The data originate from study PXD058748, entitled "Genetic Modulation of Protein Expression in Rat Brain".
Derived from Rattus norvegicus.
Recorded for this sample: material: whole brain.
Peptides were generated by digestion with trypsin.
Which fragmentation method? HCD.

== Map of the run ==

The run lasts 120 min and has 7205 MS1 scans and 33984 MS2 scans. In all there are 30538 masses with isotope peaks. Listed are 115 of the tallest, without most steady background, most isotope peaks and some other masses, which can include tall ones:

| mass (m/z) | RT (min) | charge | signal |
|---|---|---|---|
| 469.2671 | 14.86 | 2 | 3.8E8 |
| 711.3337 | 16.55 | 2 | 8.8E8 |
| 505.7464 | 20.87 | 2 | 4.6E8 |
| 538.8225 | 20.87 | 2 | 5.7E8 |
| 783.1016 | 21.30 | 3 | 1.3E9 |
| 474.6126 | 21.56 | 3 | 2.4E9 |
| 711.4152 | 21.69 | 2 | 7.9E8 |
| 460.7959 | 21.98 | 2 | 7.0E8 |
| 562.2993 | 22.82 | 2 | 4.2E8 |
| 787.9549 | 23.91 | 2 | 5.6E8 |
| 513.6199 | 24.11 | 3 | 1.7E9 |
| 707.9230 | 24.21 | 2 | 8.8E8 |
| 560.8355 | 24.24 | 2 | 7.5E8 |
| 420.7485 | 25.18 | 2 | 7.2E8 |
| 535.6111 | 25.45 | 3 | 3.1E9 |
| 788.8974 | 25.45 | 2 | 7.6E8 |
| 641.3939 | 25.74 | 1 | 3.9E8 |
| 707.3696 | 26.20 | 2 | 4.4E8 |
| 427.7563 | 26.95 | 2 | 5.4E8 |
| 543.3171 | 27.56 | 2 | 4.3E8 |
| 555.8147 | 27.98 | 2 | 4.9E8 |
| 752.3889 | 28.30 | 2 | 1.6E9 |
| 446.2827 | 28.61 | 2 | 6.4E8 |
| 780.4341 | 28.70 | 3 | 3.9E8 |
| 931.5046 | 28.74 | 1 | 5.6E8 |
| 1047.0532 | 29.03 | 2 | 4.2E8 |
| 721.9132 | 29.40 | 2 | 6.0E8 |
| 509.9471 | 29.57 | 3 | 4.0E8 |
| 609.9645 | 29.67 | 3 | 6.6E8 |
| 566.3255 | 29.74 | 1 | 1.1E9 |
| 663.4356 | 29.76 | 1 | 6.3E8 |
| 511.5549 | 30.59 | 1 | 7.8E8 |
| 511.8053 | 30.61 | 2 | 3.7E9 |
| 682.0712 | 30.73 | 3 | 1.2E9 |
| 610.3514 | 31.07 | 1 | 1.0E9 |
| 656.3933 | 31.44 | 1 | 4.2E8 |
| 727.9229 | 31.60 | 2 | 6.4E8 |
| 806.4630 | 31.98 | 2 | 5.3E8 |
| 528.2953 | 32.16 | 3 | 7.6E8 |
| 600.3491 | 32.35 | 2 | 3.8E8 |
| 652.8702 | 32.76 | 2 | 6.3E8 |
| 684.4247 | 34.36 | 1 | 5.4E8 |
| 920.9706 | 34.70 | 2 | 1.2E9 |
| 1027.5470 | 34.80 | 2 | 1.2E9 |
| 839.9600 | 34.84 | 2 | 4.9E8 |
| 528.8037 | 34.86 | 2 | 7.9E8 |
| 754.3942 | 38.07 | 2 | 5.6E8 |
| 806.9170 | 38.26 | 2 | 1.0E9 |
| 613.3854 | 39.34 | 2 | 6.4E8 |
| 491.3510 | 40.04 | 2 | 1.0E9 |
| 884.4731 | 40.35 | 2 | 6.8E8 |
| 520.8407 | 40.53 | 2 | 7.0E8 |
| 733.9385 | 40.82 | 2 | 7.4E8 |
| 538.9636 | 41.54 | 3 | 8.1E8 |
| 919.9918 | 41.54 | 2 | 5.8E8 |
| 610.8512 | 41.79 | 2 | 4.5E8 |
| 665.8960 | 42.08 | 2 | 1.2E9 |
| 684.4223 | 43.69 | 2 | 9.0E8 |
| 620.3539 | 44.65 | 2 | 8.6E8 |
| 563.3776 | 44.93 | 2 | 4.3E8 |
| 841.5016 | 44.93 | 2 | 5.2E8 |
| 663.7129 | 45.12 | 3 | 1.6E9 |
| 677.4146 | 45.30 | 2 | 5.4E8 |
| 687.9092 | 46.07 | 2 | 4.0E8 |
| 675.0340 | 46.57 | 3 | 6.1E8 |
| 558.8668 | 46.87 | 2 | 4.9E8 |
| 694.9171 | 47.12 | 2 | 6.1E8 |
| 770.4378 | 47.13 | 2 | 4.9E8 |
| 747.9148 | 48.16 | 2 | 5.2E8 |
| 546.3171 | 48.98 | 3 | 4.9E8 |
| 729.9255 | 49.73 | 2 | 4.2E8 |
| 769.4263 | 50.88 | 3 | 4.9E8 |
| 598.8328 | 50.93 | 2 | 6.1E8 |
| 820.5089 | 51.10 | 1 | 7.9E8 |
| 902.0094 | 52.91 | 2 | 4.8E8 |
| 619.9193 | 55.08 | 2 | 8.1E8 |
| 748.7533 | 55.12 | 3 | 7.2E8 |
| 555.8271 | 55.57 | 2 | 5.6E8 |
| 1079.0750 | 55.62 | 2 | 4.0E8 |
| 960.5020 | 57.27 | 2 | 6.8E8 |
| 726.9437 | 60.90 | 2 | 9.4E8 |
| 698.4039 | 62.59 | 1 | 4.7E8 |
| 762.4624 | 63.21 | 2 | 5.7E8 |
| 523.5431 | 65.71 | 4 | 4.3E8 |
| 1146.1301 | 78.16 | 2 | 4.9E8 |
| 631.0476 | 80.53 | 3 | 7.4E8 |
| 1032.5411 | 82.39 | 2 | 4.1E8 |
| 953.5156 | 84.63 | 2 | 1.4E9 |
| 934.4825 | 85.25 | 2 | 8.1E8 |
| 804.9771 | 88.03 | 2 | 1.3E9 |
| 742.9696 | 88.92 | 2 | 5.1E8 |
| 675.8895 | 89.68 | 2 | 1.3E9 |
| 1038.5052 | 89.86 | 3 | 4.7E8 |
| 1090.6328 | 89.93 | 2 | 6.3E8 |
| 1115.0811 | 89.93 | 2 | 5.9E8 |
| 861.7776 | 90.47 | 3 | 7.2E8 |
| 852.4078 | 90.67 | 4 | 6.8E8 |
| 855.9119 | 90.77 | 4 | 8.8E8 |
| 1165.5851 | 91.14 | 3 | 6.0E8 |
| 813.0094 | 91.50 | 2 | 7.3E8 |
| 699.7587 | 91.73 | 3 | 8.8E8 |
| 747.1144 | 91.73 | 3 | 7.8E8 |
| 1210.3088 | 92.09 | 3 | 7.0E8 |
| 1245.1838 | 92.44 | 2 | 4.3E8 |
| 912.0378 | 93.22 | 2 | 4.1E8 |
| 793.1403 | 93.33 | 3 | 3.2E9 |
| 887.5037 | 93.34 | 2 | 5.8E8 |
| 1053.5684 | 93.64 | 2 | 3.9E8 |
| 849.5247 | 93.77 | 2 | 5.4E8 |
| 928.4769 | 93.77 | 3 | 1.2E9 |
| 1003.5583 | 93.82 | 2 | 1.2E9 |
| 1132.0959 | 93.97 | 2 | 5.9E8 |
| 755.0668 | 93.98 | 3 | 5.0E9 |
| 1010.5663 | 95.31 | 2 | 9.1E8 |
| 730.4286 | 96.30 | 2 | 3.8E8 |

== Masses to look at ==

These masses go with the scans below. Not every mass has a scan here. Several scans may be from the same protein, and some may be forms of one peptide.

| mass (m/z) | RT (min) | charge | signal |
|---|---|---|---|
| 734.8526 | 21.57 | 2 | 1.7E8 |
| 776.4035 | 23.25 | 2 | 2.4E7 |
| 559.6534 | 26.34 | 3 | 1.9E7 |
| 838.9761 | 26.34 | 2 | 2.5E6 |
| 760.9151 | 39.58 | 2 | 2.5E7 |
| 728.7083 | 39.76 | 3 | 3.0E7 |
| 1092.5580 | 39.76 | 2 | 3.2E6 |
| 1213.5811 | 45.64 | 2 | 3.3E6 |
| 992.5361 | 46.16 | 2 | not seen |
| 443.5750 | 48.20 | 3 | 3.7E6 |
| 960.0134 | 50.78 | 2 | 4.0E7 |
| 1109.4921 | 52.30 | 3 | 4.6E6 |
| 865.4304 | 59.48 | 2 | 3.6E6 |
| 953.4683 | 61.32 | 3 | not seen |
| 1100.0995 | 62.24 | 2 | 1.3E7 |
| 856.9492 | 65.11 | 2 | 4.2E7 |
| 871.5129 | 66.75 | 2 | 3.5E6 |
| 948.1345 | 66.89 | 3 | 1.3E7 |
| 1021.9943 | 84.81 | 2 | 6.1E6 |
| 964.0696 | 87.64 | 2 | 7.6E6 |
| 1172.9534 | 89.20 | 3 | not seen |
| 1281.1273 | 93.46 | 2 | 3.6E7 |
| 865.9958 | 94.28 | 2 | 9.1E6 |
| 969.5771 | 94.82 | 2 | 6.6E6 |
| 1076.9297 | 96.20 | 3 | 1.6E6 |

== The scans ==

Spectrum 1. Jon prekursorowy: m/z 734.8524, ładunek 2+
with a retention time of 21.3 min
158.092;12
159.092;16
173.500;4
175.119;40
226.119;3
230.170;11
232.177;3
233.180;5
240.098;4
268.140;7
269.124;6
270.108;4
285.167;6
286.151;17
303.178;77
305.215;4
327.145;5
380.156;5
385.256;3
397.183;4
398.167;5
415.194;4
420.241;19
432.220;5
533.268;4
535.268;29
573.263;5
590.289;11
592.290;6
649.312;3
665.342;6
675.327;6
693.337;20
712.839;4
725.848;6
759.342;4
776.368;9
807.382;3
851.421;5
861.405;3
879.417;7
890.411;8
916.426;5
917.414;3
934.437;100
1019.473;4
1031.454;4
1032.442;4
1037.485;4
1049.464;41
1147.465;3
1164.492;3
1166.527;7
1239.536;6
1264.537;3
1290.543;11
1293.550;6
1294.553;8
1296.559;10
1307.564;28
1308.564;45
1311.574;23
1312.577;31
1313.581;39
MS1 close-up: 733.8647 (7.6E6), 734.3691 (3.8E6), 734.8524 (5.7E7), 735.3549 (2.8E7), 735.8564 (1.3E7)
Fragment annotation: 158.092 (y1-NH3); 159.092 (imm W); 175.119 (y1); 285.167 (y2-H2O); 286.151 (y2-NH3); 303.178 (y2); 305.215 (tag ion); 415.194 (y3-NH3); 420.241 (b1); 432.220 (y3); 533.268 (y4); 535.268 (b2); 573.263 (y5-NH3); 590.289 (y5); 592.290 (b3); 665.342 (a4); 675.327 (b4-H2O); 693.337 (b4); 725.848 (p-H2O²⁺); 759.342 (y6-NH3); 776.368 (y6); 851.421 (a5); 861.405 (b5-H2O); 879.417 (b5); 916.426 (y8-H2O); 917.414 (y8-NH3); 934.437 (y8); 1019.473 (b7-H2O); 1031.454 (y9-H2O); 1032.442 (y9-NH3); 1037.485 (b7); 1049.464 (y9); 1166.527 (b8)
Top candidate: (+304.21)-DDGTWGTEQR
Reliability: very high, 99%

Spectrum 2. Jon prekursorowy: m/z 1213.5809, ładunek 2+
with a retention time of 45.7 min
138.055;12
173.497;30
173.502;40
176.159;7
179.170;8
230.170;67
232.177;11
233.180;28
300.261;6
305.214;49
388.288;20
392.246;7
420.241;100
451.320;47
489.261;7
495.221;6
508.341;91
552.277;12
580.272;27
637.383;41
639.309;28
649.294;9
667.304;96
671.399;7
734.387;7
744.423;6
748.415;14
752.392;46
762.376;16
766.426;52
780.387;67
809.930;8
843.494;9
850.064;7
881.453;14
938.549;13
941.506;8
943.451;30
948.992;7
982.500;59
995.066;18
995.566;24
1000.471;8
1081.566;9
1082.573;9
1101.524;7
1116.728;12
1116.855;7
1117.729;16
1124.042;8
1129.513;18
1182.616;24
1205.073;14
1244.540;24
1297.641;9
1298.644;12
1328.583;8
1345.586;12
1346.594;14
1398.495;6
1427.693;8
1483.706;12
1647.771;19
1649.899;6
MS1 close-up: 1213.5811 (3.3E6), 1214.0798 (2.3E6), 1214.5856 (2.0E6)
Fragment annotation: 305.214 (tag ion); 392.246 (a1); 420.241 (b1); 451.320 (y1); 508.341 (y2); 552.277 (a2); 580.272 (b2); 637.383 (y3); 639.309 (a3); 649.294 (b3-H2O); 667.304 (b3); 748.415 (y4-H2O); 752.392 (a4); 762.376 (b4-H2O); 766.426 (y4); 780.387 (b4); 881.453 (y5); 943.451 (b5); 982.500 (y6); 1000.471 (b6); 1081.566 (y7); 1082.573 (y7 M+1); 1101.524 (a7); 1129.513 (b7); 1182.616 (y8); 1205.073 (p-NH3²⁺); 1244.540 (b8); 1297.641 (y9); 1298.644 (y9 M+1); 1345.586 (b9); 1346.594 (b9 M+1); 1483.706 (y11)
Top candidate: (+304.21)-DC(+57.02)SIYGEDTVTDEEGK(+304.21)
Reliability: very high, 99%

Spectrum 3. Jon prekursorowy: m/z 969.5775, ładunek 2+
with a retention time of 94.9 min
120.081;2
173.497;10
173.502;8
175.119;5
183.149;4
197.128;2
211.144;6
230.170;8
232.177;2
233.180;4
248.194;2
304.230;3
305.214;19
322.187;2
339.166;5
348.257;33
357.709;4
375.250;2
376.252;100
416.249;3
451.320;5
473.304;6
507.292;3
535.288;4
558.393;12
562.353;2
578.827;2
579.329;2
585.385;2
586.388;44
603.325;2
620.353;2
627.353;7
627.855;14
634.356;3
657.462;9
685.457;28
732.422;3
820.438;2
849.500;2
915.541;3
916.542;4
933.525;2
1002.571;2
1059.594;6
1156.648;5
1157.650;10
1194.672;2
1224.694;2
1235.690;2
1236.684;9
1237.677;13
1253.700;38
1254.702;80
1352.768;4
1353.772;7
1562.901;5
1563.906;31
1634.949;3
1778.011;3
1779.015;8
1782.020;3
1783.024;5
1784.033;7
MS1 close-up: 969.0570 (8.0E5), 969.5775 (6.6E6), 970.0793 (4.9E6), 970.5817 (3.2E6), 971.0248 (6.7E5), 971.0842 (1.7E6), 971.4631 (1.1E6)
Fragment annotation: 120.081 (imm F); 175.119 (y1); 183.149 (int(PL-CO)); 197.128 (int(VP)); 211.144 (int(PL)); 305.214 (tag ion); 322.187 (y2); 339.166 (int(PPGS)); 348.257 (a1); 376.252 (b1); 473.304 (b2); 535.288 (int(PPGSPV)); 558.393 (a3); 578.827 (y11²⁺); 579.329 (y11²⁺ M+1); 586.388 (b3); 603.325 (y5-NH3); 620.353 (y5); 627.353 (y12²⁺); 657.462 (a4); 685.457 (b4); 915.541 (y8); 916.542 (y8 M+1); 1002.571 (y9); 1059.594 (y10); 1156.648 (y11); 1235.690 (y12-H2O); 1236.684 (y12-NH3); 1253.700 (y12); 1352.768 (y13); 1562.901 (y15)
Top candidate: (+304.21)-APLVPPGSPVVNALFR
Reliability: very high, 99%

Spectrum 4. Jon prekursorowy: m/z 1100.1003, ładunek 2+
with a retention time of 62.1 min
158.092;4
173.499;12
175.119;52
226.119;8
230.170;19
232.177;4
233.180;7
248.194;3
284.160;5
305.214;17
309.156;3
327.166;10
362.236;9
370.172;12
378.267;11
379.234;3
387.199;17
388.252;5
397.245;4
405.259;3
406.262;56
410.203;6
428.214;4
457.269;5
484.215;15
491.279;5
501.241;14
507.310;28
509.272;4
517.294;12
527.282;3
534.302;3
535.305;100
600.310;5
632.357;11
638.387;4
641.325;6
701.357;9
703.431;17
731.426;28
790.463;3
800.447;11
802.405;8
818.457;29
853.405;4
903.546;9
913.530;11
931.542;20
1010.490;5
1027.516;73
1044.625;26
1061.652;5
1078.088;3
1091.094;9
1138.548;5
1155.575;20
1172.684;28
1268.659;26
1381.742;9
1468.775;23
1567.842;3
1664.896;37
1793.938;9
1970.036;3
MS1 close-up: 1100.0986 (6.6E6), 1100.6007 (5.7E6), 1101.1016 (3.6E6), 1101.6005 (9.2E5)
Fragment annotation: 158.092 (y1-NH3); 175.119 (y1); 226.119 (int(QP)); 284.160 (int(PVS)); 305.214 (tag ion); 309.156 (int(PQT-H2O)); 327.166 (int(PQT)); 370.172 (y3-NH3); 378.267 (a1); 387.199 (y3); 397.245 (int(PVSI)); 406.262 (b1); 428.214 (int(PQTT)); 484.215 (y4-NH3); 501.241 (y4); 507.310 (a2); 517.294 (b2-H2O); 527.282 (int(PQTTV)); 535.305 (b2); 600.310 (y5); 632.357 (b3); 638.387 (int(PVSILQ)); 641.325 (int(PQTTVN)); 701.357 (y6); 703.431 (a4); 731.426 (b4); 790.463 (a5); 800.447 (b5-H2O); 802.405 (y7); 818.457 (b5); 903.546 (a6); 913.530 (b6-H2O); 931.542 (b6); 1010.490 (y9-NH3); 1027.516 (y9); 1044.625 (b7); 1091.094 (p-H2O²⁺); 1138.548 (y10-NH3); 1155.575 (y10); 1172.684 (b8); 1268.659 (y11); 1381.742 (y12); 1468.775 (y13); 1567.842 (y14); 1664.896 (y15); 1793.938 (y16)
Top candidate: (+304.21)-TEPVSILQPQTTVNPDR
Reliability: very high, 99%

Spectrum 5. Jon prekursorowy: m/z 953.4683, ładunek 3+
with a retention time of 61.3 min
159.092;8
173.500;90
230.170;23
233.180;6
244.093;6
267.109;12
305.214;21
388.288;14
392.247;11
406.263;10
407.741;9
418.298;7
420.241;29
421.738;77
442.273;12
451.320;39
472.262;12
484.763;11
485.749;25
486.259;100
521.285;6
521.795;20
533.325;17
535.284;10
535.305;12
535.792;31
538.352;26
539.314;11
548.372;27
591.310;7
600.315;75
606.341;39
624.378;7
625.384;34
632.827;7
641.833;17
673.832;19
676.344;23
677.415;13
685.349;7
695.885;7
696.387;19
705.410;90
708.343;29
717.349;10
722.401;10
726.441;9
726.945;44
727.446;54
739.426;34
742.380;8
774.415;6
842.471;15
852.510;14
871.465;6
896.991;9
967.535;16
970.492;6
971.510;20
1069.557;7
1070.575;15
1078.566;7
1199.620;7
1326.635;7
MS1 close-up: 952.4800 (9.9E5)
Fragment annotation: 267.109 (int(HE)); 305.214 (tag ion); 406.263 (b1); 421.738 (b5²⁺); 451.320 (y1); 486.259 (b6²⁺); 535.305 (b2); 535.792 (b7²⁺); 538.352 (y2); 591.310 (b8-H2O²⁺); 600.315 (b8²⁺); 606.341 (b3); 625.384 (y3); 673.832 (b9²⁺); 677.415 (a4); 705.410 (b4); 708.343 (b10-H2O²⁺); 717.349 (b10²⁺); 722.401 (y4-NH3); 739.426 (y4); 842.471 (b5); 852.510 (y5); 967.535 (y6); 971.510 (b6); 1070.575 (b7); 1078.566 (y7-H2O); 1199.620 (b8); 1326.635 (y9)
Top candidate: (+304.21)-TEAVHEVEM(+15.99)SVDDEDINSSK(+304.21)
Reliability: very high, 99%

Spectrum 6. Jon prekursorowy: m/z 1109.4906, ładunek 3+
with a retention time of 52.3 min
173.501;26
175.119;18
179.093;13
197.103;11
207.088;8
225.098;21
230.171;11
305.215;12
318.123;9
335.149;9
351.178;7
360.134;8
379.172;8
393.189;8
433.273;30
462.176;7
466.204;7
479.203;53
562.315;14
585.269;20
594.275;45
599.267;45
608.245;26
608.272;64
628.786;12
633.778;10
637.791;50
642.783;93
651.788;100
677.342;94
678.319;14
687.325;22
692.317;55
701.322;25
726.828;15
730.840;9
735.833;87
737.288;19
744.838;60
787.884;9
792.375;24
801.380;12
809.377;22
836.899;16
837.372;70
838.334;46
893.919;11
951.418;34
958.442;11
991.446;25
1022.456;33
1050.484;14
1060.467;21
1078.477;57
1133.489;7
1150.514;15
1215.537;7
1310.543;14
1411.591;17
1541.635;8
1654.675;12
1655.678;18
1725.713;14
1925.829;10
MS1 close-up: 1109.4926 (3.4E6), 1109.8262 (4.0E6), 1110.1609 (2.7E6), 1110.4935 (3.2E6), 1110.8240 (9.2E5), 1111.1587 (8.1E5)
Fragment annotation: 175.119 (y1); 197.103 (int(SH-CO)); 207.088 (int(SH-H2O)); 225.098 (int(SH)); 305.215 (tag ion); 318.123 (y2-NH3); 335.149 (y2); 360.134 (int(C(+57.02)QA)); 379.172 (int(PGSH)); 433.273 (b1); 462.176 (y4-NH3); 466.204 (int(PGSHS)); 479.203 (y4); 562.315 (b2); 599.267 (b8-H2O²⁺); 608.245 (y5); 608.272 (b8²⁺); 642.783 (b9-H2O²⁺); 651.788 (b9²⁺); 677.342 (b3); 692.317 (b10-H2O²⁺); 701.322 (b10²⁺); 735.833 (b11-H2O²⁺); 737.288 (y6); 744.838 (b11²⁺); 792.375 (b12-H2O²⁺); 801.380 (b12²⁺); 809.377 (a4); 836.899 (b13²⁺); 837.372 (b4); 838.334 (y7); 893.919 (b14²⁺); 951.418 (y8); 958.442 (b15²⁺); 991.446 (b6); 1022.456 (y9); 1050.484 (a7); 1060.467 (b7-H2O); 1078.477 (b7); 1133.489 (y10-NH3); 1150.514 (y10); 1215.537 (b8); 1310.543 (y11); 1411.591 (y12); 1654.675 (y14); 1655.678 (y14 M+1); 1725.713 (y15); 1925.829 (y17)
Top candidate: (+304.21)-QEDC(+57.02)PGSHSVSLANETC(+57.02)QALTEEGSC(+57.02)R
Reliability: very high, 99%

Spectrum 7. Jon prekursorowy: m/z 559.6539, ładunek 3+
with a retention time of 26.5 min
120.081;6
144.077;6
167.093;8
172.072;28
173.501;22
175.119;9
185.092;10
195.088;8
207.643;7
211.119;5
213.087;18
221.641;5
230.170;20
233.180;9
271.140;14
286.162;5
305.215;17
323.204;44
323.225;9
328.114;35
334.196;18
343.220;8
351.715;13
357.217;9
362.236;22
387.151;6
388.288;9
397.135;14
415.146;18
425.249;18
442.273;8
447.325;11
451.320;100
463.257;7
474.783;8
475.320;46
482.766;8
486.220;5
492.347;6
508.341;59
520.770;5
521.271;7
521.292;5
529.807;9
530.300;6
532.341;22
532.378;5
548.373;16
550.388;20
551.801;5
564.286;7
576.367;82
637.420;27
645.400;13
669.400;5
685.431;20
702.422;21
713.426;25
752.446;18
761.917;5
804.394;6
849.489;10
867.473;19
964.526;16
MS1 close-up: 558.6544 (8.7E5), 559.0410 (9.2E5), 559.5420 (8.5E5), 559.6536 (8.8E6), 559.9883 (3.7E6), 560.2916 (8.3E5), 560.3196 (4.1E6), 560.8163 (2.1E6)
Fragment annotation: 185.092 (int(PD-CO)); 213.087 (int(PD)); 305.215 (tag ion); 328.114 (int(PDD)); 357.217 (b4²⁺); 362.236 (b1); 415.146 (int(PDDS)); 447.325 (a2); 451.320 (y1); 463.257 (b6²⁺); 475.320 (b2); 482.766 (y6²⁺); 520.770 (b7²⁺); 532.378 (y2-H2O); 548.373 (a3); 550.388 (y2); 564.286 (b8²⁺); 576.367 (b3); 637.420 (y3); 685.431 (a4); 713.426 (b4); 752.446 (y4); 867.473 (y5); 964.526 (y6)
Top candidate: (+304.21)-GLTHPDDSVK(+304.21)
Reliability: very high, 99%

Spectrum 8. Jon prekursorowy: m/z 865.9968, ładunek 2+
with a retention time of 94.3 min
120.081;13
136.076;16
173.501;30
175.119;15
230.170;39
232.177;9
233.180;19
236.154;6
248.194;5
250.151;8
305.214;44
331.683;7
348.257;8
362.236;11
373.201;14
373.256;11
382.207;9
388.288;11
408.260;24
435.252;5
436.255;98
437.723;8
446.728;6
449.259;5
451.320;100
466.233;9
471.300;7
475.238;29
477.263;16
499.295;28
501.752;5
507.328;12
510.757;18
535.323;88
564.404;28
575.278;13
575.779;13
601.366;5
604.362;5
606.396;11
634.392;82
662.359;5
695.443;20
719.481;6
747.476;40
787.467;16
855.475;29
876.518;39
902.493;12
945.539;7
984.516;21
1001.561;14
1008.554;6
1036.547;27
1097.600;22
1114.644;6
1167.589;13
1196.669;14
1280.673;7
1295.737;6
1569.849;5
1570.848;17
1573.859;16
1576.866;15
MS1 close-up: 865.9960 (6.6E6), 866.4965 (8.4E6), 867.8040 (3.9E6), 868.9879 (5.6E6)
Fragment annotation: 305.214 (tag ion); 408.260 (a1); 436.255 (b1); 451.320 (y1); 507.328 (a2); 535.323 (b2); 564.404 (y2); 606.396 (a3); 634.392 (b3); 695.443 (y3); 719.481 (a4); 747.476 (b4); 855.475 (y4); 876.518 (b5); 984.516 (y5); 1008.554 (a6); 1036.547 (b6); 1097.600 (y6); 1167.589 (b7); 1196.669 (y7); 1280.673 (b8); 1295.737 (y8)
Top candidate: (+304.21)-MVVLEC(+57.02)MLK(+304.21)
Reliability: very high, 99%

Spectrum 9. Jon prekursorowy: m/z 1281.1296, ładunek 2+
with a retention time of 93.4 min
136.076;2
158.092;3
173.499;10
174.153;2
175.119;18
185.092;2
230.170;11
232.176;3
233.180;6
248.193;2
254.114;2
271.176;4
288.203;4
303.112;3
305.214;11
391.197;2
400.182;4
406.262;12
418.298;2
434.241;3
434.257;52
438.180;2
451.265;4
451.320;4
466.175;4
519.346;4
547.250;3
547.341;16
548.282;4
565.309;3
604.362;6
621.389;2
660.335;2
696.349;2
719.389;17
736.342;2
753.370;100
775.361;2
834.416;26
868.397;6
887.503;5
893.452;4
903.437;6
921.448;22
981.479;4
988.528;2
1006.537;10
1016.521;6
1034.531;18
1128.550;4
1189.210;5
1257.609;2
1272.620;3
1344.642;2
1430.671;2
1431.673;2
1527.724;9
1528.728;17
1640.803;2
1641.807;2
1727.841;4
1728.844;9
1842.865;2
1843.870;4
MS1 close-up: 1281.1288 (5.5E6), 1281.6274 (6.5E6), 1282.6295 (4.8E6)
Fragment annotation: 136.076 (imm Y); 158.092 (y1-NH3); 175.119 (y1); 185.092 (int(PS)); 271.176 (y2-NH3); 288.203 (y2); 303.112 (int(GMN)); 305.214 (tag ion); 391.197 (int(NYL)); 400.182 (int(PSSQ)); 406.262 (a1); 434.241 (y3-NH3); 434.257 (b1); 451.265 (y3); 466.175 (int(GMNY)); 519.346 (a2); 547.250 (int(PSSQF)); 547.341 (b2); 548.282 (y4-NH3); 565.309 (y4); 604.362 (b3); 660.335 (int(PSSQFL)); 696.349 (y5); 719.389 (b4); 736.342 (y6-NH3); 753.370 (y6); 834.416 (b5); 868.397 (y7); 893.452 (a6); 903.437 (b6-H2O); 921.448 (b6); 981.479 (y8); 1006.537 (a7); 1016.521 (b7-H2O); 1034.531 (b7); 1128.550 (y9); 1272.620 (p-NH3²⁺); 1430.671 (y12); 1431.673 (y12 M+1); 1527.724 (y13); 1640.803 (y14); 1641.807 (y14 M+1); 1727.841 (y15); 1842.865 (y16); 1843.870 (y16 M+1)
Top candidate: (+304.21)-ELGDDSLPSSQFLDGMNYLR
Reliability: very high, 99%

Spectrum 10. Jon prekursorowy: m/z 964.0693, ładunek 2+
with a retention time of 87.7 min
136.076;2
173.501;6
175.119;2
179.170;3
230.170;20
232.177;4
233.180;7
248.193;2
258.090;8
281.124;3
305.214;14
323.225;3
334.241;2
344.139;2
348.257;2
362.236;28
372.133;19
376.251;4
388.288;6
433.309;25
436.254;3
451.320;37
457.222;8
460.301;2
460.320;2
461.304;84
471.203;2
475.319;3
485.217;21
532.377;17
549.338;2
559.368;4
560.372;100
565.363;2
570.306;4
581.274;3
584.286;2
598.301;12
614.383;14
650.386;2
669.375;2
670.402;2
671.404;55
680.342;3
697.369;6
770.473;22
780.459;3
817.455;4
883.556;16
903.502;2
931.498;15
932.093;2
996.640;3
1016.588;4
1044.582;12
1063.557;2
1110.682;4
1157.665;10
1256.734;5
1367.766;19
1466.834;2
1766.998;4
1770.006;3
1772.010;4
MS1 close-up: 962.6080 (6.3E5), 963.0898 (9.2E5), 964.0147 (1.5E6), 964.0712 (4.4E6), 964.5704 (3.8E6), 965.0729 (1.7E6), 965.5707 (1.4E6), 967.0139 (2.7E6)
Fragment annotation: 136.076 (imm Y); 258.090 (int(PC(+57.02))); 305.214 (tag ion); 334.241 (a1); 362.236 (b1); 372.133 (int(PC(+57.02)N)); 433.309 (a2); 451.320 (y1); 461.304 (b2); 471.203 (int(VPC(+57.02)N)); 485.217 (int(PC(+57.02)NI)); 532.377 (a3); 560.372 (b3); 598.301 (int(PC(+57.02)NIL)); 614.383 (y2); 671.404 (y3); 697.369 (int(PC(+57.02)NILV)); 770.473 (y4); 817.455 (b5); 883.556 (y5); 903.502 (a6); 931.498 (b6); 996.640 (y6); 1016.588 (a7); 1044.582 (b7); 1110.682 (y7); 1157.665 (b8); 1256.734 (b9); 1367.766 (y9); 1466.834 (y10)
Top candidate: (+304.21)-GVVPC(+57.02)NILVGYK(+304.21)
Reliability: very high, 99%

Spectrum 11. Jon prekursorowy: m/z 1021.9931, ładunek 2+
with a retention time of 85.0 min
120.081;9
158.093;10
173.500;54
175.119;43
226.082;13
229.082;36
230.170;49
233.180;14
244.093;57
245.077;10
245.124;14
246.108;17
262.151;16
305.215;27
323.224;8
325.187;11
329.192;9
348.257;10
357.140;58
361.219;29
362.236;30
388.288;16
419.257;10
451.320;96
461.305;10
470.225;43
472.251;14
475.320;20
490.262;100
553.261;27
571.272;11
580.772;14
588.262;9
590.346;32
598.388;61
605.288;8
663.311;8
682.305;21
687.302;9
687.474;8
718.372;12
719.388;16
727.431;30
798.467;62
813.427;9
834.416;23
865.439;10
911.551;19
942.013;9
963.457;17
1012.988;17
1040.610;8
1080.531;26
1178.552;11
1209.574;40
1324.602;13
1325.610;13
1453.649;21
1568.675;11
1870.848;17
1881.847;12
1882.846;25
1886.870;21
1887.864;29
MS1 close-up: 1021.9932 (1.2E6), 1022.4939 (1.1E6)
Fragment annotation: 120.081 (imm F); 158.093 (y1-NH3); 175.119 (y1); 245.124 (y2-NH3); 262.151 (y2); 305.215 (tag ion); 361.219 (y3); 362.236 (b1); 472.251 (y4-H2O); 475.320 (b2); 490.262 (y4); 588.262 (y5-NH3); 590.346 (b3); 605.288 (y5); 718.372 (y6); 719.388 (b4); 834.416 (b5); 865.439 (y7); 963.457 (b6); 1012.988 (p-H2O²⁺); 1080.531 (y9); 1178.552 (b8); 1209.574 (y10); 1324.602 (y11); 1325.610 (b9); 1453.649 (y12); 1568.675 (y13)
Top candidate: (+304.21)-GLDEDETNFLDEVSR
Reliability: very high, 99%

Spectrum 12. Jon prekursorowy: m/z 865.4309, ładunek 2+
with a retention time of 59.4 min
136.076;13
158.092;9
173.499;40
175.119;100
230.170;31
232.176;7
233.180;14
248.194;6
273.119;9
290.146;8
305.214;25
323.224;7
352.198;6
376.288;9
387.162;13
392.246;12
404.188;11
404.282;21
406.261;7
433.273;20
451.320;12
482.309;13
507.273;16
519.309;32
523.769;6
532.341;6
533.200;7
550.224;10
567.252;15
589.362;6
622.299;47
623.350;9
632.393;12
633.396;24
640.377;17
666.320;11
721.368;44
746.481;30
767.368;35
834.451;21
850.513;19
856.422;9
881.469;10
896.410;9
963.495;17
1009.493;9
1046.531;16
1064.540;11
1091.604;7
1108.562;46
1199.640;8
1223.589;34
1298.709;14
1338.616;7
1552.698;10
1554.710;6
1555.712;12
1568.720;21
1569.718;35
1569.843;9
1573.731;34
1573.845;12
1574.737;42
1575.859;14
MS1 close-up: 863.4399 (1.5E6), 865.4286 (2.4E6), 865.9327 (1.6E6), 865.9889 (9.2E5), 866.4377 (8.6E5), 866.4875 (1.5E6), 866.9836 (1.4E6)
Fragment annotation: 136.076 (imm Y); 158.092 (y1-NH3); 175.119 (y1); 273.119 (y2-NH3); 290.146 (y2); 305.214 (tag ion); 387.162 (y3-NH3); 392.246 (b1); 404.188 (y3); 507.273 (b2); 550.224 (y4-NH3); 567.252 (y4); 622.299 (b3); 666.320 (y5); 721.368 (b4); 767.368 (y6); 834.451 (b5); 856.422 (p-H2O²⁺); 896.410 (y7); 963.495 (b6); 1009.493 (y8); 1046.531 (b7-H2O); 1064.540 (b7); 1108.562 (y9); 1223.589 (y10); 1338.616 (y11)
Top candidate: (+304.21)-SDDVIETVYNDR
Reliability: very high, 99%

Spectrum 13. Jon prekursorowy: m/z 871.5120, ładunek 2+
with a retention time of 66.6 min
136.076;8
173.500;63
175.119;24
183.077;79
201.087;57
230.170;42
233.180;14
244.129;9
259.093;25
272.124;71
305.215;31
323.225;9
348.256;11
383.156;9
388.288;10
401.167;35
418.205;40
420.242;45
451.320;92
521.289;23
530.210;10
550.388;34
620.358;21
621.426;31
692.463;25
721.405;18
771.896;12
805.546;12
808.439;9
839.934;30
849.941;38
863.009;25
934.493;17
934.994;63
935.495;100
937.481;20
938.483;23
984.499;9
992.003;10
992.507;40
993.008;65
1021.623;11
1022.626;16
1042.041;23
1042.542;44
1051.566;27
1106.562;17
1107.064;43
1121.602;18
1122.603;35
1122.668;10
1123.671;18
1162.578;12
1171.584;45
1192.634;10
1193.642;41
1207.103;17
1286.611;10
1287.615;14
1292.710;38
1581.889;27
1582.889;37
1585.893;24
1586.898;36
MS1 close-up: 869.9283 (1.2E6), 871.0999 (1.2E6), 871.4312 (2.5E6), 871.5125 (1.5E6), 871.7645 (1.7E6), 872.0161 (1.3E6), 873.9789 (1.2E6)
Fragment annotation: 305.215 (tag ion); 420.242 (b1); 451.320 (y1); 521.289 (b2); 550.388 (y2); 620.358 (b3); 621.426 (y3); 692.463 (y4); 721.405 (b4); 805.546 (y5); 808.439 (b5); 863.009 (p-NH3²⁺); 937.481 (b6); 938.483 (b6 M+1); 1021.623 (y7); 1121.602 (b8); 1122.668 (y8); 1192.634 (b9)
Top candidate: (+304.21)-DTVTSELAAVK(+304.21)
Reliability: very high, 99%

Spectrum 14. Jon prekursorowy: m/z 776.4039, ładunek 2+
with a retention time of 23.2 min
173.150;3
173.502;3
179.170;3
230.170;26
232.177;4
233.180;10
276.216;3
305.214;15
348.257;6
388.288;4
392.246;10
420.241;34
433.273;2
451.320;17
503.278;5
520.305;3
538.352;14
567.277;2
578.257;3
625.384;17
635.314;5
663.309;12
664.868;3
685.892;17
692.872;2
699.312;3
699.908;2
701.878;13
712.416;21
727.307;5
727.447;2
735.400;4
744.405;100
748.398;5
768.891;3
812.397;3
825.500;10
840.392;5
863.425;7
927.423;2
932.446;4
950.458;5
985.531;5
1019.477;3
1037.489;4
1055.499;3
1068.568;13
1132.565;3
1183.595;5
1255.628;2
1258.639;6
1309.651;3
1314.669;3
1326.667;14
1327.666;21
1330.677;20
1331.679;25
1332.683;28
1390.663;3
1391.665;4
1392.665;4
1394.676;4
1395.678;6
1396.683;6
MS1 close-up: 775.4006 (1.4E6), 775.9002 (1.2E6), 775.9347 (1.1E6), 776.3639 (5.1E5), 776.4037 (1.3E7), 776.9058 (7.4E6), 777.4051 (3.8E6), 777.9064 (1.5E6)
Fragment annotation: 305.214 (tag ion); 392.246 (a1); 420.241 (b1); 451.320 (y1); 503.278 (b2-CH4SO); 538.352 (y2); 567.277 (b2); 625.384 (y3); 663.309 (b3-CH4SO); 699.312 (a3); 712.416 (y4); 727.307 (b3); 744.405 (p-CH4SO²⁺); 812.397 (a4); 825.500 (y5); 840.392 (b4); 863.425 (b5-CH4SO); 927.423 (b5); 950.458 (b6-CH4SO); 985.531 (y6); 1037.489 (b7-CH4SO); 1068.568 (y7-CH4SO); 1132.565 (y7)
Top candidate: (+304.21)-DM(+15.99)C(+57.02)LSSSK(+304.21)
Reliability: very high, 99%

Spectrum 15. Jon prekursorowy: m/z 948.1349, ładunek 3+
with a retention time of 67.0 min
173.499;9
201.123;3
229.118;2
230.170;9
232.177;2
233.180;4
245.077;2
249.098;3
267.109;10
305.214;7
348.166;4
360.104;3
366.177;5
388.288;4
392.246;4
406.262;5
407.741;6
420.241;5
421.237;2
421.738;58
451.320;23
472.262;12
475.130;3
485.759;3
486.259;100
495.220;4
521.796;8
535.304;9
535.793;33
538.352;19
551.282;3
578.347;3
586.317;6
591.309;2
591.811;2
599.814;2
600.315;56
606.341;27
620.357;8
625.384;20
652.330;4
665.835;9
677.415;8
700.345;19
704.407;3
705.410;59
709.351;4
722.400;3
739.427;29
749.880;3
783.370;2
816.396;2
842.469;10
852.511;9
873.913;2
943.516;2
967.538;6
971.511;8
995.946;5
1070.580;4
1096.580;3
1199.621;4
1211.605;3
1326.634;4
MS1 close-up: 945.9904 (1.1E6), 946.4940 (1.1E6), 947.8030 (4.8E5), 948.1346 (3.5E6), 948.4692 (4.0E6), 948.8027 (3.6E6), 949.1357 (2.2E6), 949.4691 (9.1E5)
Relative to scan 5, this peptide measures about 16.00 Da lighter. Shared peaks include that scan's b8²⁺, y1, y2, y3, y4, y5, y6 and y9. Shifted by that mass, divided by the ion's charge: scan 5's b9²⁺ to 665.835, b10²⁺ to 709.351.
Fragment annotation: 201.123 (int(EV-CO)); 229.118 (int(EV)); 245.077 (int(DE)); 249.098 (int(HE-H2O)); 267.109 (int(HE)); 305.214 (tag ion); 348.166 (int(VHE-H2O)); 360.104 (int(DDE)); 366.177 (int(VHE)); 406.262 (b1); 421.738 (b5²⁺); 451.320 (y1); 475.130 (int(DDED)); 486.259 (b6²⁺); 495.220 (int(HEVE)); 535.304 (b2); 535.793 (b7²⁺); 538.352 (y2); 578.347 (a3); 591.309 (b8-H2O²⁺); 591.811 (b8-H2O²⁺ M+1); 600.315 (b8²⁺); 606.341 (b3); 625.384 (y3); 665.835 (b9²⁺); 677.415 (a4); 700.345 (b10-H2O²⁺); 705.410 (b4); 709.351 (b10²⁺); 722.400 (y4-NH3); 739.427 (y4); 749.880 (b11-H2O²⁺); 816.396 (b12²⁺); 842.469 (b5); 852.511 (y5); 873.913 (b13²⁺); 943.516 (a6); 967.538 (y6); 971.511 (b6); 995.946 (b15²⁺); 1070.580 (b7); 1096.580 (y7); 1199.621 (b8); 1211.605 (y8); 1326.634 (y9)
Top candidate: (+304.21)-TEAVHEVEMSVDDEDINSSK(+304.21)
Reliability: very high, 99%

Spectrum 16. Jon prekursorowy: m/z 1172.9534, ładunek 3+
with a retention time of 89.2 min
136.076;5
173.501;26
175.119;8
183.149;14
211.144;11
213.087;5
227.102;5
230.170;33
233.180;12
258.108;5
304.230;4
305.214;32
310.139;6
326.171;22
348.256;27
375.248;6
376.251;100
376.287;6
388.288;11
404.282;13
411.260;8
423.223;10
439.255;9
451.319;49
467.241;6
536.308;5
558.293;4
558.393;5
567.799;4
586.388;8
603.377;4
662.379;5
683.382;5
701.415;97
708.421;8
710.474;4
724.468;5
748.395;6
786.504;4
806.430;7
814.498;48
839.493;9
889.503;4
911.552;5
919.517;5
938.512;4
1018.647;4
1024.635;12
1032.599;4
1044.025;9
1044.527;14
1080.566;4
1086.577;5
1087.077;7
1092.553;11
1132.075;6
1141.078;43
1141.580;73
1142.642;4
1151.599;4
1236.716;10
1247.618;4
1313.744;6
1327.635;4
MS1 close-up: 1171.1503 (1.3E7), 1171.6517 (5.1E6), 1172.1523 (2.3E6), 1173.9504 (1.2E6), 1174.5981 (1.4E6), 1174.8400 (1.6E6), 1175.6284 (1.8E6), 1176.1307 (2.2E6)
Fragment annotation: 183.149 (int(PL-CO)); 211.144 (int(PL)); 213.087 (int(PD)); 258.108 (int(EQ)); 305.214 (tag ion); 310.139 (int(PDP)); 326.171 (int(PLD)); 348.256 (a1); 376.251 (b1); 423.223 (int(PIPD)); 439.255 (int(PLDI)); 451.319 (y1); 536.308 (int(PLDIP)); 558.393 (a3); 586.388 (b3); 701.415 (b4); 708.421 (y3); 724.468 (int(PPPK(+304.21))); 786.504 (a5); 814.498 (b5); 839.493 (int(PPPK(+304.21)D)); 911.552 (b6); 938.512 (y5); 1024.635 (b7); 1044.025 (y12²⁺); 1044.527 (y12²⁺ M+1); 1092.553 (y13²⁺); 1132.075 (y14-H2O²⁺); 1141.078 (y14²⁺); 1141.580 (y14²⁺ M+1); 1236.716 (b9); 1327.635 (y8)
Top candidate: (+304.21)-APLDIPIPDPPPK(+304.21)DDEMETEQEK(+304.21)
Reliability: very high, 99%

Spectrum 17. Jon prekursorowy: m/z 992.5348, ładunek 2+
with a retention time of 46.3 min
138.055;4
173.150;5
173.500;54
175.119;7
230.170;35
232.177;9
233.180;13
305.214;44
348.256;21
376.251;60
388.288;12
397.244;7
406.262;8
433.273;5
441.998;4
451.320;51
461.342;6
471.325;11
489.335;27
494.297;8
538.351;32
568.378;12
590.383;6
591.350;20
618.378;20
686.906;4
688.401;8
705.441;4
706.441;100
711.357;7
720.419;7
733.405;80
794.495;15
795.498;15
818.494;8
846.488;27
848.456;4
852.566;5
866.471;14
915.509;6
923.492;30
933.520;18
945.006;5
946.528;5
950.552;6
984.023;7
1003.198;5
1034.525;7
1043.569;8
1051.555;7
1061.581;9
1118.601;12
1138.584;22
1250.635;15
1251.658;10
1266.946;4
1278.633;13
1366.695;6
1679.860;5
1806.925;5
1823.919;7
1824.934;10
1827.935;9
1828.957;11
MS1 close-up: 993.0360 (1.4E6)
Fragment annotation: 305.214 (tag ion); 348.256 (a1); 376.251 (b1); 451.320 (y1); 461.342 (a2); 471.325 (b2-H2O); 489.335 (b2); 538.351 (y2); 590.383 (a3); 618.378 (b3); 706.441 (y4); 733.405 (b4); 818.494 (a5); 846.488 (b5); 848.456 (y5-H2O); 866.471 (y5); 915.509 (b6-H2O); 923.492 (y6); 933.520 (b6); 984.023 (p-NH3²⁺); 1034.525 (y7-NH3); 1043.569 (b7-H2O); 1051.555 (y7); 1061.581 (b7); 1118.601 (b8); 1138.584 (y8); 1250.635 (a9); 1251.658 (y9); 1278.633 (b9); 1366.695 (y10)
Top candidate: (+304.21)-AIEDISQGC(+57.02)PASK(+304.21)
Reliability: very high, 99%

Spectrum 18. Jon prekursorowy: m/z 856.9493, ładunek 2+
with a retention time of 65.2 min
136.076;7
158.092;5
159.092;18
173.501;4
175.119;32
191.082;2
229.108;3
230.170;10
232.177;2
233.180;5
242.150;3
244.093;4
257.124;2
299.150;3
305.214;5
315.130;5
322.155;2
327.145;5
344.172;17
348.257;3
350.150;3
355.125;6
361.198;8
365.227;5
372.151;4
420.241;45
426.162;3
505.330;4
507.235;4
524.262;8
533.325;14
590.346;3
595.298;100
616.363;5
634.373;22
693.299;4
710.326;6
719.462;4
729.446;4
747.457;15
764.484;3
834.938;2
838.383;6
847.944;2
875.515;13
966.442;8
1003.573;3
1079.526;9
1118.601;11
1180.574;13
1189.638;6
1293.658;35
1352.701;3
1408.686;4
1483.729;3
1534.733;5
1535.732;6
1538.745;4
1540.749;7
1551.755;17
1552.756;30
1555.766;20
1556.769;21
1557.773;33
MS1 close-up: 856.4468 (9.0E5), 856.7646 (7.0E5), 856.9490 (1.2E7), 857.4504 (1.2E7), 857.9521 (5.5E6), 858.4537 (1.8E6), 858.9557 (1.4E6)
Fragment annotation: 136.076 (imm Y); 158.092 (y1-NH3); 159.092 (imm W); 175.119 (y1); 242.150 (int(LQ)); 244.093 (int(QD)); 257.124 (int(QQ)); 305.214 (tag ion); 315.130 (int(QDA)); 322.155 (int(YW-CO)); 344.172 (y2-NH3); 350.150 (int(YW)); 361.198 (y2); 372.151 (int(QQD)); 420.241 (b1); 505.330 (a2); 507.235 (y3-NH3); 524.262 (y3); 533.325 (b2); 595.298 (y4); 616.363 (b3-H2O); 634.373 (b3); 693.299 (y5-NH3); 710.326 (y5); 719.462 (a4); 729.446 (b4-H2O); 747.457 (b4); 838.383 (y6); 847.944 (p-H2O²⁺); 875.515 (b5); 966.442 (y7); 1003.573 (b6); 1079.526 (y8); 1118.601 (b7); 1180.574 (y9); 1189.638 (b8); 1293.658 (y10); 1352.701 (b9)
Top candidate: (+304.21)-DITLQQDAYWR
Reliability: very high, 99%

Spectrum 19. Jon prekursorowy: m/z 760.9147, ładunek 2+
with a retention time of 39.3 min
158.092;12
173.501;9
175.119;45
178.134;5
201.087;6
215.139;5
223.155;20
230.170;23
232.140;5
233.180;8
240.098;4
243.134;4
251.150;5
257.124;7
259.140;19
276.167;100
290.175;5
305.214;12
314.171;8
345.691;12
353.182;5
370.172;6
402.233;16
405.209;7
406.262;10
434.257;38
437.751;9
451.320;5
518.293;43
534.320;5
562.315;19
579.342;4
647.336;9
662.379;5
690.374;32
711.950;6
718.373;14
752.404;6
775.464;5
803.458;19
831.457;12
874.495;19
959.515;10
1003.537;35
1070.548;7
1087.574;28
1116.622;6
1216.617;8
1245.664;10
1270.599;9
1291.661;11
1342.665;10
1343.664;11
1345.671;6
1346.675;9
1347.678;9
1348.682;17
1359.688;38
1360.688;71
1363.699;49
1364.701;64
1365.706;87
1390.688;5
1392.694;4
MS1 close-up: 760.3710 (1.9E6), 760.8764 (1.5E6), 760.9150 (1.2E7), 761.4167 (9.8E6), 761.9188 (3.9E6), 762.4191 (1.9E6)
Fragment annotation: 158.092 (y1-NH3); 175.119 (y1); 201.087 (int(AE)); 215.139 (int(EI-CO)); 243.134 (int(EI)); 257.124 (int(QQ)); 259.140 (y2-NH3); 276.167 (y2); 305.214 (tag ion); 314.171 (int(LAE)); 405.209 (y3); 406.262 (a1); 434.257 (b1); 518.293 (y4); 534.320 (a2); 562.315 (b2); 647.336 (y5); 662.379 (a3); 690.374 (b3); 718.373 (y6); 752.404 (p-NH3²⁺); 775.464 (a4); 803.458 (b4); 831.457 (y7); 874.495 (b5); 959.515 (y8); 1003.537 (b6); 1070.548 (y9-NH3); 1087.574 (y9); 1116.622 (b7); 1245.664 (b8)
Top candidate: (+304.21)-EQQLAEIETR
Reliability: very high, 99%

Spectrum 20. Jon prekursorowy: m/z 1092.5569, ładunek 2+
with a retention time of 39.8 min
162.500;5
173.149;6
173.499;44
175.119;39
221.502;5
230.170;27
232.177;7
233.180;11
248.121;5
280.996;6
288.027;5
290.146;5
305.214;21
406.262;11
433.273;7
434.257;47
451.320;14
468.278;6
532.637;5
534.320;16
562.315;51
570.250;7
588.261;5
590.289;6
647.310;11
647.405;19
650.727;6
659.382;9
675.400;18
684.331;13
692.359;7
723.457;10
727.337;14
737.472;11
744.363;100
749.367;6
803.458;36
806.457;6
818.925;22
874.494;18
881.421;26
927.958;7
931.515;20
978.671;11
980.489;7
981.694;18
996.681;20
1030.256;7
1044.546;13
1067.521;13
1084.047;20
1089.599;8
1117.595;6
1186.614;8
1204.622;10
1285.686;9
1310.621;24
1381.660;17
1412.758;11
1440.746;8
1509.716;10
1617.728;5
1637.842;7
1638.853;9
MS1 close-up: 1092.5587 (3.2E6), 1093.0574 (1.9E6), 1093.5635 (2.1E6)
Fragment annotation: 175.119 (y1); 290.146 (y2); 305.214 (tag ion); 406.262 (a1); 434.257 (b1); 534.320 (a2); 562.315 (b2); 570.250 (int(PGAQTD)); 590.289 (y5); 647.310 (y6); 647.405 (a3); 675.400 (b3); 727.337 (y7-NH3); 744.363 (y7); 803.458 (b4); 874.494 (b5); 881.421 (y8); 931.515 (b6); 980.489 (y9); 1067.521 (y10); 1084.047 (p-NH3²⁺); 1089.599 (a7); 1117.595 (b7); 1186.614 (b8-H2O); 1204.622 (b8); 1285.686 (b9-H2O); 1310.621 (y12); 1381.660 (y13); 1412.758 (a10); 1440.746 (b10); 1509.716 (y14)
Top candidate: (+304.21)-EQLQAGWSVHPGAQTDR
Reliability: very high, 99%

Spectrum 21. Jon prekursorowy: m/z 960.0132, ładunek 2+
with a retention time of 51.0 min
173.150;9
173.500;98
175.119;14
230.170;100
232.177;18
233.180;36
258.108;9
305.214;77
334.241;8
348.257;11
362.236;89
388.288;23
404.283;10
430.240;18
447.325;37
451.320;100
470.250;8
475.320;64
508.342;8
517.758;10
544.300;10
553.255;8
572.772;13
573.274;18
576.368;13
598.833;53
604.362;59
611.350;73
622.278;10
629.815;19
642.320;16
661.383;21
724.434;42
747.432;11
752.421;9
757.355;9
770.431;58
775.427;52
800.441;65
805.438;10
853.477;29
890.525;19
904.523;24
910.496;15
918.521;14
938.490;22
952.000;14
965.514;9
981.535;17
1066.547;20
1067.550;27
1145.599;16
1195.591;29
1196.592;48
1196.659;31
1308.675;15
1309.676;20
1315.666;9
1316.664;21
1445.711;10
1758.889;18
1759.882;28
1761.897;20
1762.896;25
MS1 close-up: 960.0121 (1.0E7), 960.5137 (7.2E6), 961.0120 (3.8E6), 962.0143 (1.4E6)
Fragment annotation: 305.214 (tag ion); 334.241 (a1); 362.236 (b1); 447.325 (a2); 451.320 (y1); 475.320 (b2); 576.368 (a3); 604.362 (b3); 611.350 (y2); 661.383 (b4); 724.434 (y3); 747.432 (a5); 775.427 (b5); 853.477 (y4); 910.496 (a6); 938.490 (b6); 981.535 (y5); 1066.547 (b7); 1195.591 (b8); 1308.675 (b9); 1309.676 (b9 M+1); 1315.666 (y8)
Top candidate: (+304.21)-GIEGNYQELC(+57.02)K(+304.21)
Reliability: very high, 99%

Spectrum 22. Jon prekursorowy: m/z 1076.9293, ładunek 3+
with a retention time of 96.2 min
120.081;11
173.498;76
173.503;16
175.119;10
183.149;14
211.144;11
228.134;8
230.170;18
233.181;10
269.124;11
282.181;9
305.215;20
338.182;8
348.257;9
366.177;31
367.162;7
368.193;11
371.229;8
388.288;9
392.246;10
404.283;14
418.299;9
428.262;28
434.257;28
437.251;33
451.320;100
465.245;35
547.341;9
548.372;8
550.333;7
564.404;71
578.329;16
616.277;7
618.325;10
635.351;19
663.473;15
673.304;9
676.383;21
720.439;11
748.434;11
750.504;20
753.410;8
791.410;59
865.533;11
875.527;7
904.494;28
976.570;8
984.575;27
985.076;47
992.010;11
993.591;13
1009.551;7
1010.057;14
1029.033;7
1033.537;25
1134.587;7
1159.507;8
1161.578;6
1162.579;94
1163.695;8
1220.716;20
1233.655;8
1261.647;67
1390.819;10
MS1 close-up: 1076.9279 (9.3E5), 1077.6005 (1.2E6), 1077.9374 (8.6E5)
Fragment annotation: 228.134 (int(GIG)); 269.124 (int(PGN)); 305.215 (tag ion); 366.177 (int(PPGN)); 368.193 (int(PGNV)); 434.257 (b1); 451.320 (y1); 465.245 (int(PPGNV)); 547.341 (b2); 564.404 (y2); 578.329 (int(PPGNVL)); 663.473 (y3); 676.383 (b3); 750.504 (y4); 791.410 (b4); 865.533 (y5); 904.494 (b5); 976.570 (y6-NH3); 984.575 (y17²⁺); 985.076 (y17²⁺ M+1); 993.591 (y6); 1033.537 (b6); 1134.587 (a7); 1162.579 (b7); 1163.695 (y8); 1220.716 (y9); 1233.655 (a8); 1261.647 (b8); 1390.819 (y11)
Top candidate: (+304.21)-ELEDLEEVPPGNVLGIGGLQDSVLK(+304.21)
Reliability: very high, 99%

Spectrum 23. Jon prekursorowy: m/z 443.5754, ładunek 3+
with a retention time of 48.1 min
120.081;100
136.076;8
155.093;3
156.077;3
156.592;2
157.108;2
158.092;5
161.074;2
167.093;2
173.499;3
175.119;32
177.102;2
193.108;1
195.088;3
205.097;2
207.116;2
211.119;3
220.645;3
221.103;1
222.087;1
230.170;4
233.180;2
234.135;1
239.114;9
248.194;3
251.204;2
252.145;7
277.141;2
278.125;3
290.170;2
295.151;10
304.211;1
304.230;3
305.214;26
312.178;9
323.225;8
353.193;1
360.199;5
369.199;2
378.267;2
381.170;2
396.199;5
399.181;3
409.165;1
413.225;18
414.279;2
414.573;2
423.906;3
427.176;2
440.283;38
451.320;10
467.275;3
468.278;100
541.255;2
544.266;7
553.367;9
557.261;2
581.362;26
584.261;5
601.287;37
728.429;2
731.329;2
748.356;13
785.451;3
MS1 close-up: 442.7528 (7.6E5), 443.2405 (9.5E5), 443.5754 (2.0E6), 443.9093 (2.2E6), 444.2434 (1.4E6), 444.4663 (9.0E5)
Fragment annotation: 120.081 (imm F); 136.076 (imm Y); 156.592 (y2²⁺); 157.108 (y1-H2O); 158.092 (y1-NH3); 175.119 (y1); 177.102 (int(FG-CO)); 205.097 (int(FG)); 207.116 (y3²⁺); 211.119 (int(TH-CO)); 221.103 (int(TH-H2O)); 239.114 (int(TH)); 295.151 (y2-NH3); 305.214 (tag ion); 312.178 (y2); 396.199 (y3-NH3); 413.225 (y3); 427.176 (int(GMTH)); 440.283 (a1); 468.278 (b1); 544.266 (y4); 553.367 (a2); 581.362 (b2); 584.261 (y5-NH3); 601.287 (y5); 728.429 (b3); 731.329 (y6-NH3); 748.356 (y6); 785.451 (b4)
Top candidate: (+304.21)-YIFGMTHR
Reliability: very high, 99%

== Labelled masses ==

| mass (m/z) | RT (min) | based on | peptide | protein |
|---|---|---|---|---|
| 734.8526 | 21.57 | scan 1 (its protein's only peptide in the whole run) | (+304.21)-DDGTWGTEQR | Lgals1 (rests on one peptide) |
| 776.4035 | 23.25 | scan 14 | (+304.21)-DM(+15.99)C(+57.02)LSSSK(+304.21) | Sv2b |
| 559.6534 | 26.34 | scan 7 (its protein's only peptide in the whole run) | (+304.21)-GLTHPDDSVK(+304.21) | Psmd5 (rests on one peptide) |
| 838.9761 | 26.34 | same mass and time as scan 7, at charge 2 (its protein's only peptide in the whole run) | (+304.21)-GLTHPDDSVK(+304.21) | Psmd5 (rests on one peptide) |
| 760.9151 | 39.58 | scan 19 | (+304.21)-EQQLAEIETR | Nomo1 |
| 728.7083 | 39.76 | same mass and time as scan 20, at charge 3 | (+304.21)-EQLQAGWSVHPGAQTDR | Rph3a |
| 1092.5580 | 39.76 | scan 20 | (+304.21)-EQLQAGWSVHPGAQTDR | Rph3a |
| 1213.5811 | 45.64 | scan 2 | (+304.21)-DC(+57.02)SIYGEDTVTDEEGK(+304.21) | Nomo1 |
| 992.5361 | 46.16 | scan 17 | (+304.21)-AIEDISQGC(+57.02)PASK(+304.21) | Spred1 |
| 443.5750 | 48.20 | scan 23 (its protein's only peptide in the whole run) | (+304.21)-YIFGMTHR | Ndufa9 (rests on one peptide) |
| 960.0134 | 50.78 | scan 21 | (+304.21)-GIEGNYQELC(+57.02)K(+304.21) | Acsl6 |
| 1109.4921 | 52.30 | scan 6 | (+304.21)-QEDC(+57.02)PGSHSVSLANETC(+57.02)QALTEEGSC(+57.02)R | Ank2 |
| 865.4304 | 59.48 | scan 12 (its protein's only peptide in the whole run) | (+304.21)-SDDVIETVYNDR | Arhgef10 (rests on one peptide) |
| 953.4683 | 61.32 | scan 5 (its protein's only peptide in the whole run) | (+304.21)-TEAVHEVEM(+15.99)SVDDEDINSSK(+304.21) | Anln (rests on one peptide) |
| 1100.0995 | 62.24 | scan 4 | (+304.21)-TEPVSILQPQTTVNPDR | Nova1 |
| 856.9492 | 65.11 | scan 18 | (+304.21)-DITLQQDAYWR | Map1a |
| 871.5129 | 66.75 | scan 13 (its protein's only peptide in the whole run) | (+304.21)-DTVTSELAAVK(+304.21) | Map4k2 (rests on one peptide) |
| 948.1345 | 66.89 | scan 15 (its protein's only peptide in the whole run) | (+304.21)-TEAVHEVEMSVDDEDINSSK(+304.21) | Anln (rests on one peptide) |
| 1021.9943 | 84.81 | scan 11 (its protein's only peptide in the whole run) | (+304.21)-GLDEDETNFLDEVSR | Psme3ip1 (rests on one peptide) |
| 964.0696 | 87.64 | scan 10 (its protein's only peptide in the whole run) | (+304.21)-GVVPC(+57.02)NILVGYK(+304.21) | Serinc1 (rests on one peptide) |
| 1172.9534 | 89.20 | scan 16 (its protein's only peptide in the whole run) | (+304.21)-APLDIPIPDPPPK(+304.21)DDEMETEQEK(+304.21) | Psme2 (rests on one peptide) |
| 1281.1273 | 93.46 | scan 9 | (+304.21)-ELGDDSLPSSQFLDGMNYLR | Ank2 |
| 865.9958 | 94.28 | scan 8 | (+304.21)-MVVLEC(+57.02)MLK(+304.21) | Spred1 |
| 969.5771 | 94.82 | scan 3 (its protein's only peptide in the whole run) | (+304.21)-APLVPPGSPVVNALFR | Isyna1 (rests on one peptide) |
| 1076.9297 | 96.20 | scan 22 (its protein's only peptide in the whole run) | (+304.21)-ELEDLEEVPPGNVLGIGGLQDSVLK(+304.21) | Efl1 (rests on one peptide) |

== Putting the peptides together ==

- Scans 2 and 19: 2 peptides of Nodal modulator 1 (Nomo1, D3ZSA9). These scans cover residues 700-709 and 979-994 of its 1230 residues.
- Scans 6 and 9: 2 peptides of Ankyrin 2 (Ank2, F1M5N3). These scans cover residues 865-884 and 2284-2310 of its 4017 residues.
- Scans 8 and 17: 2 peptides of Sprouty-related protein with EVH-1 domain 1 (Spred1, A6HP93). These scans cover residues 69-77 and 119-131 of its 444 residues.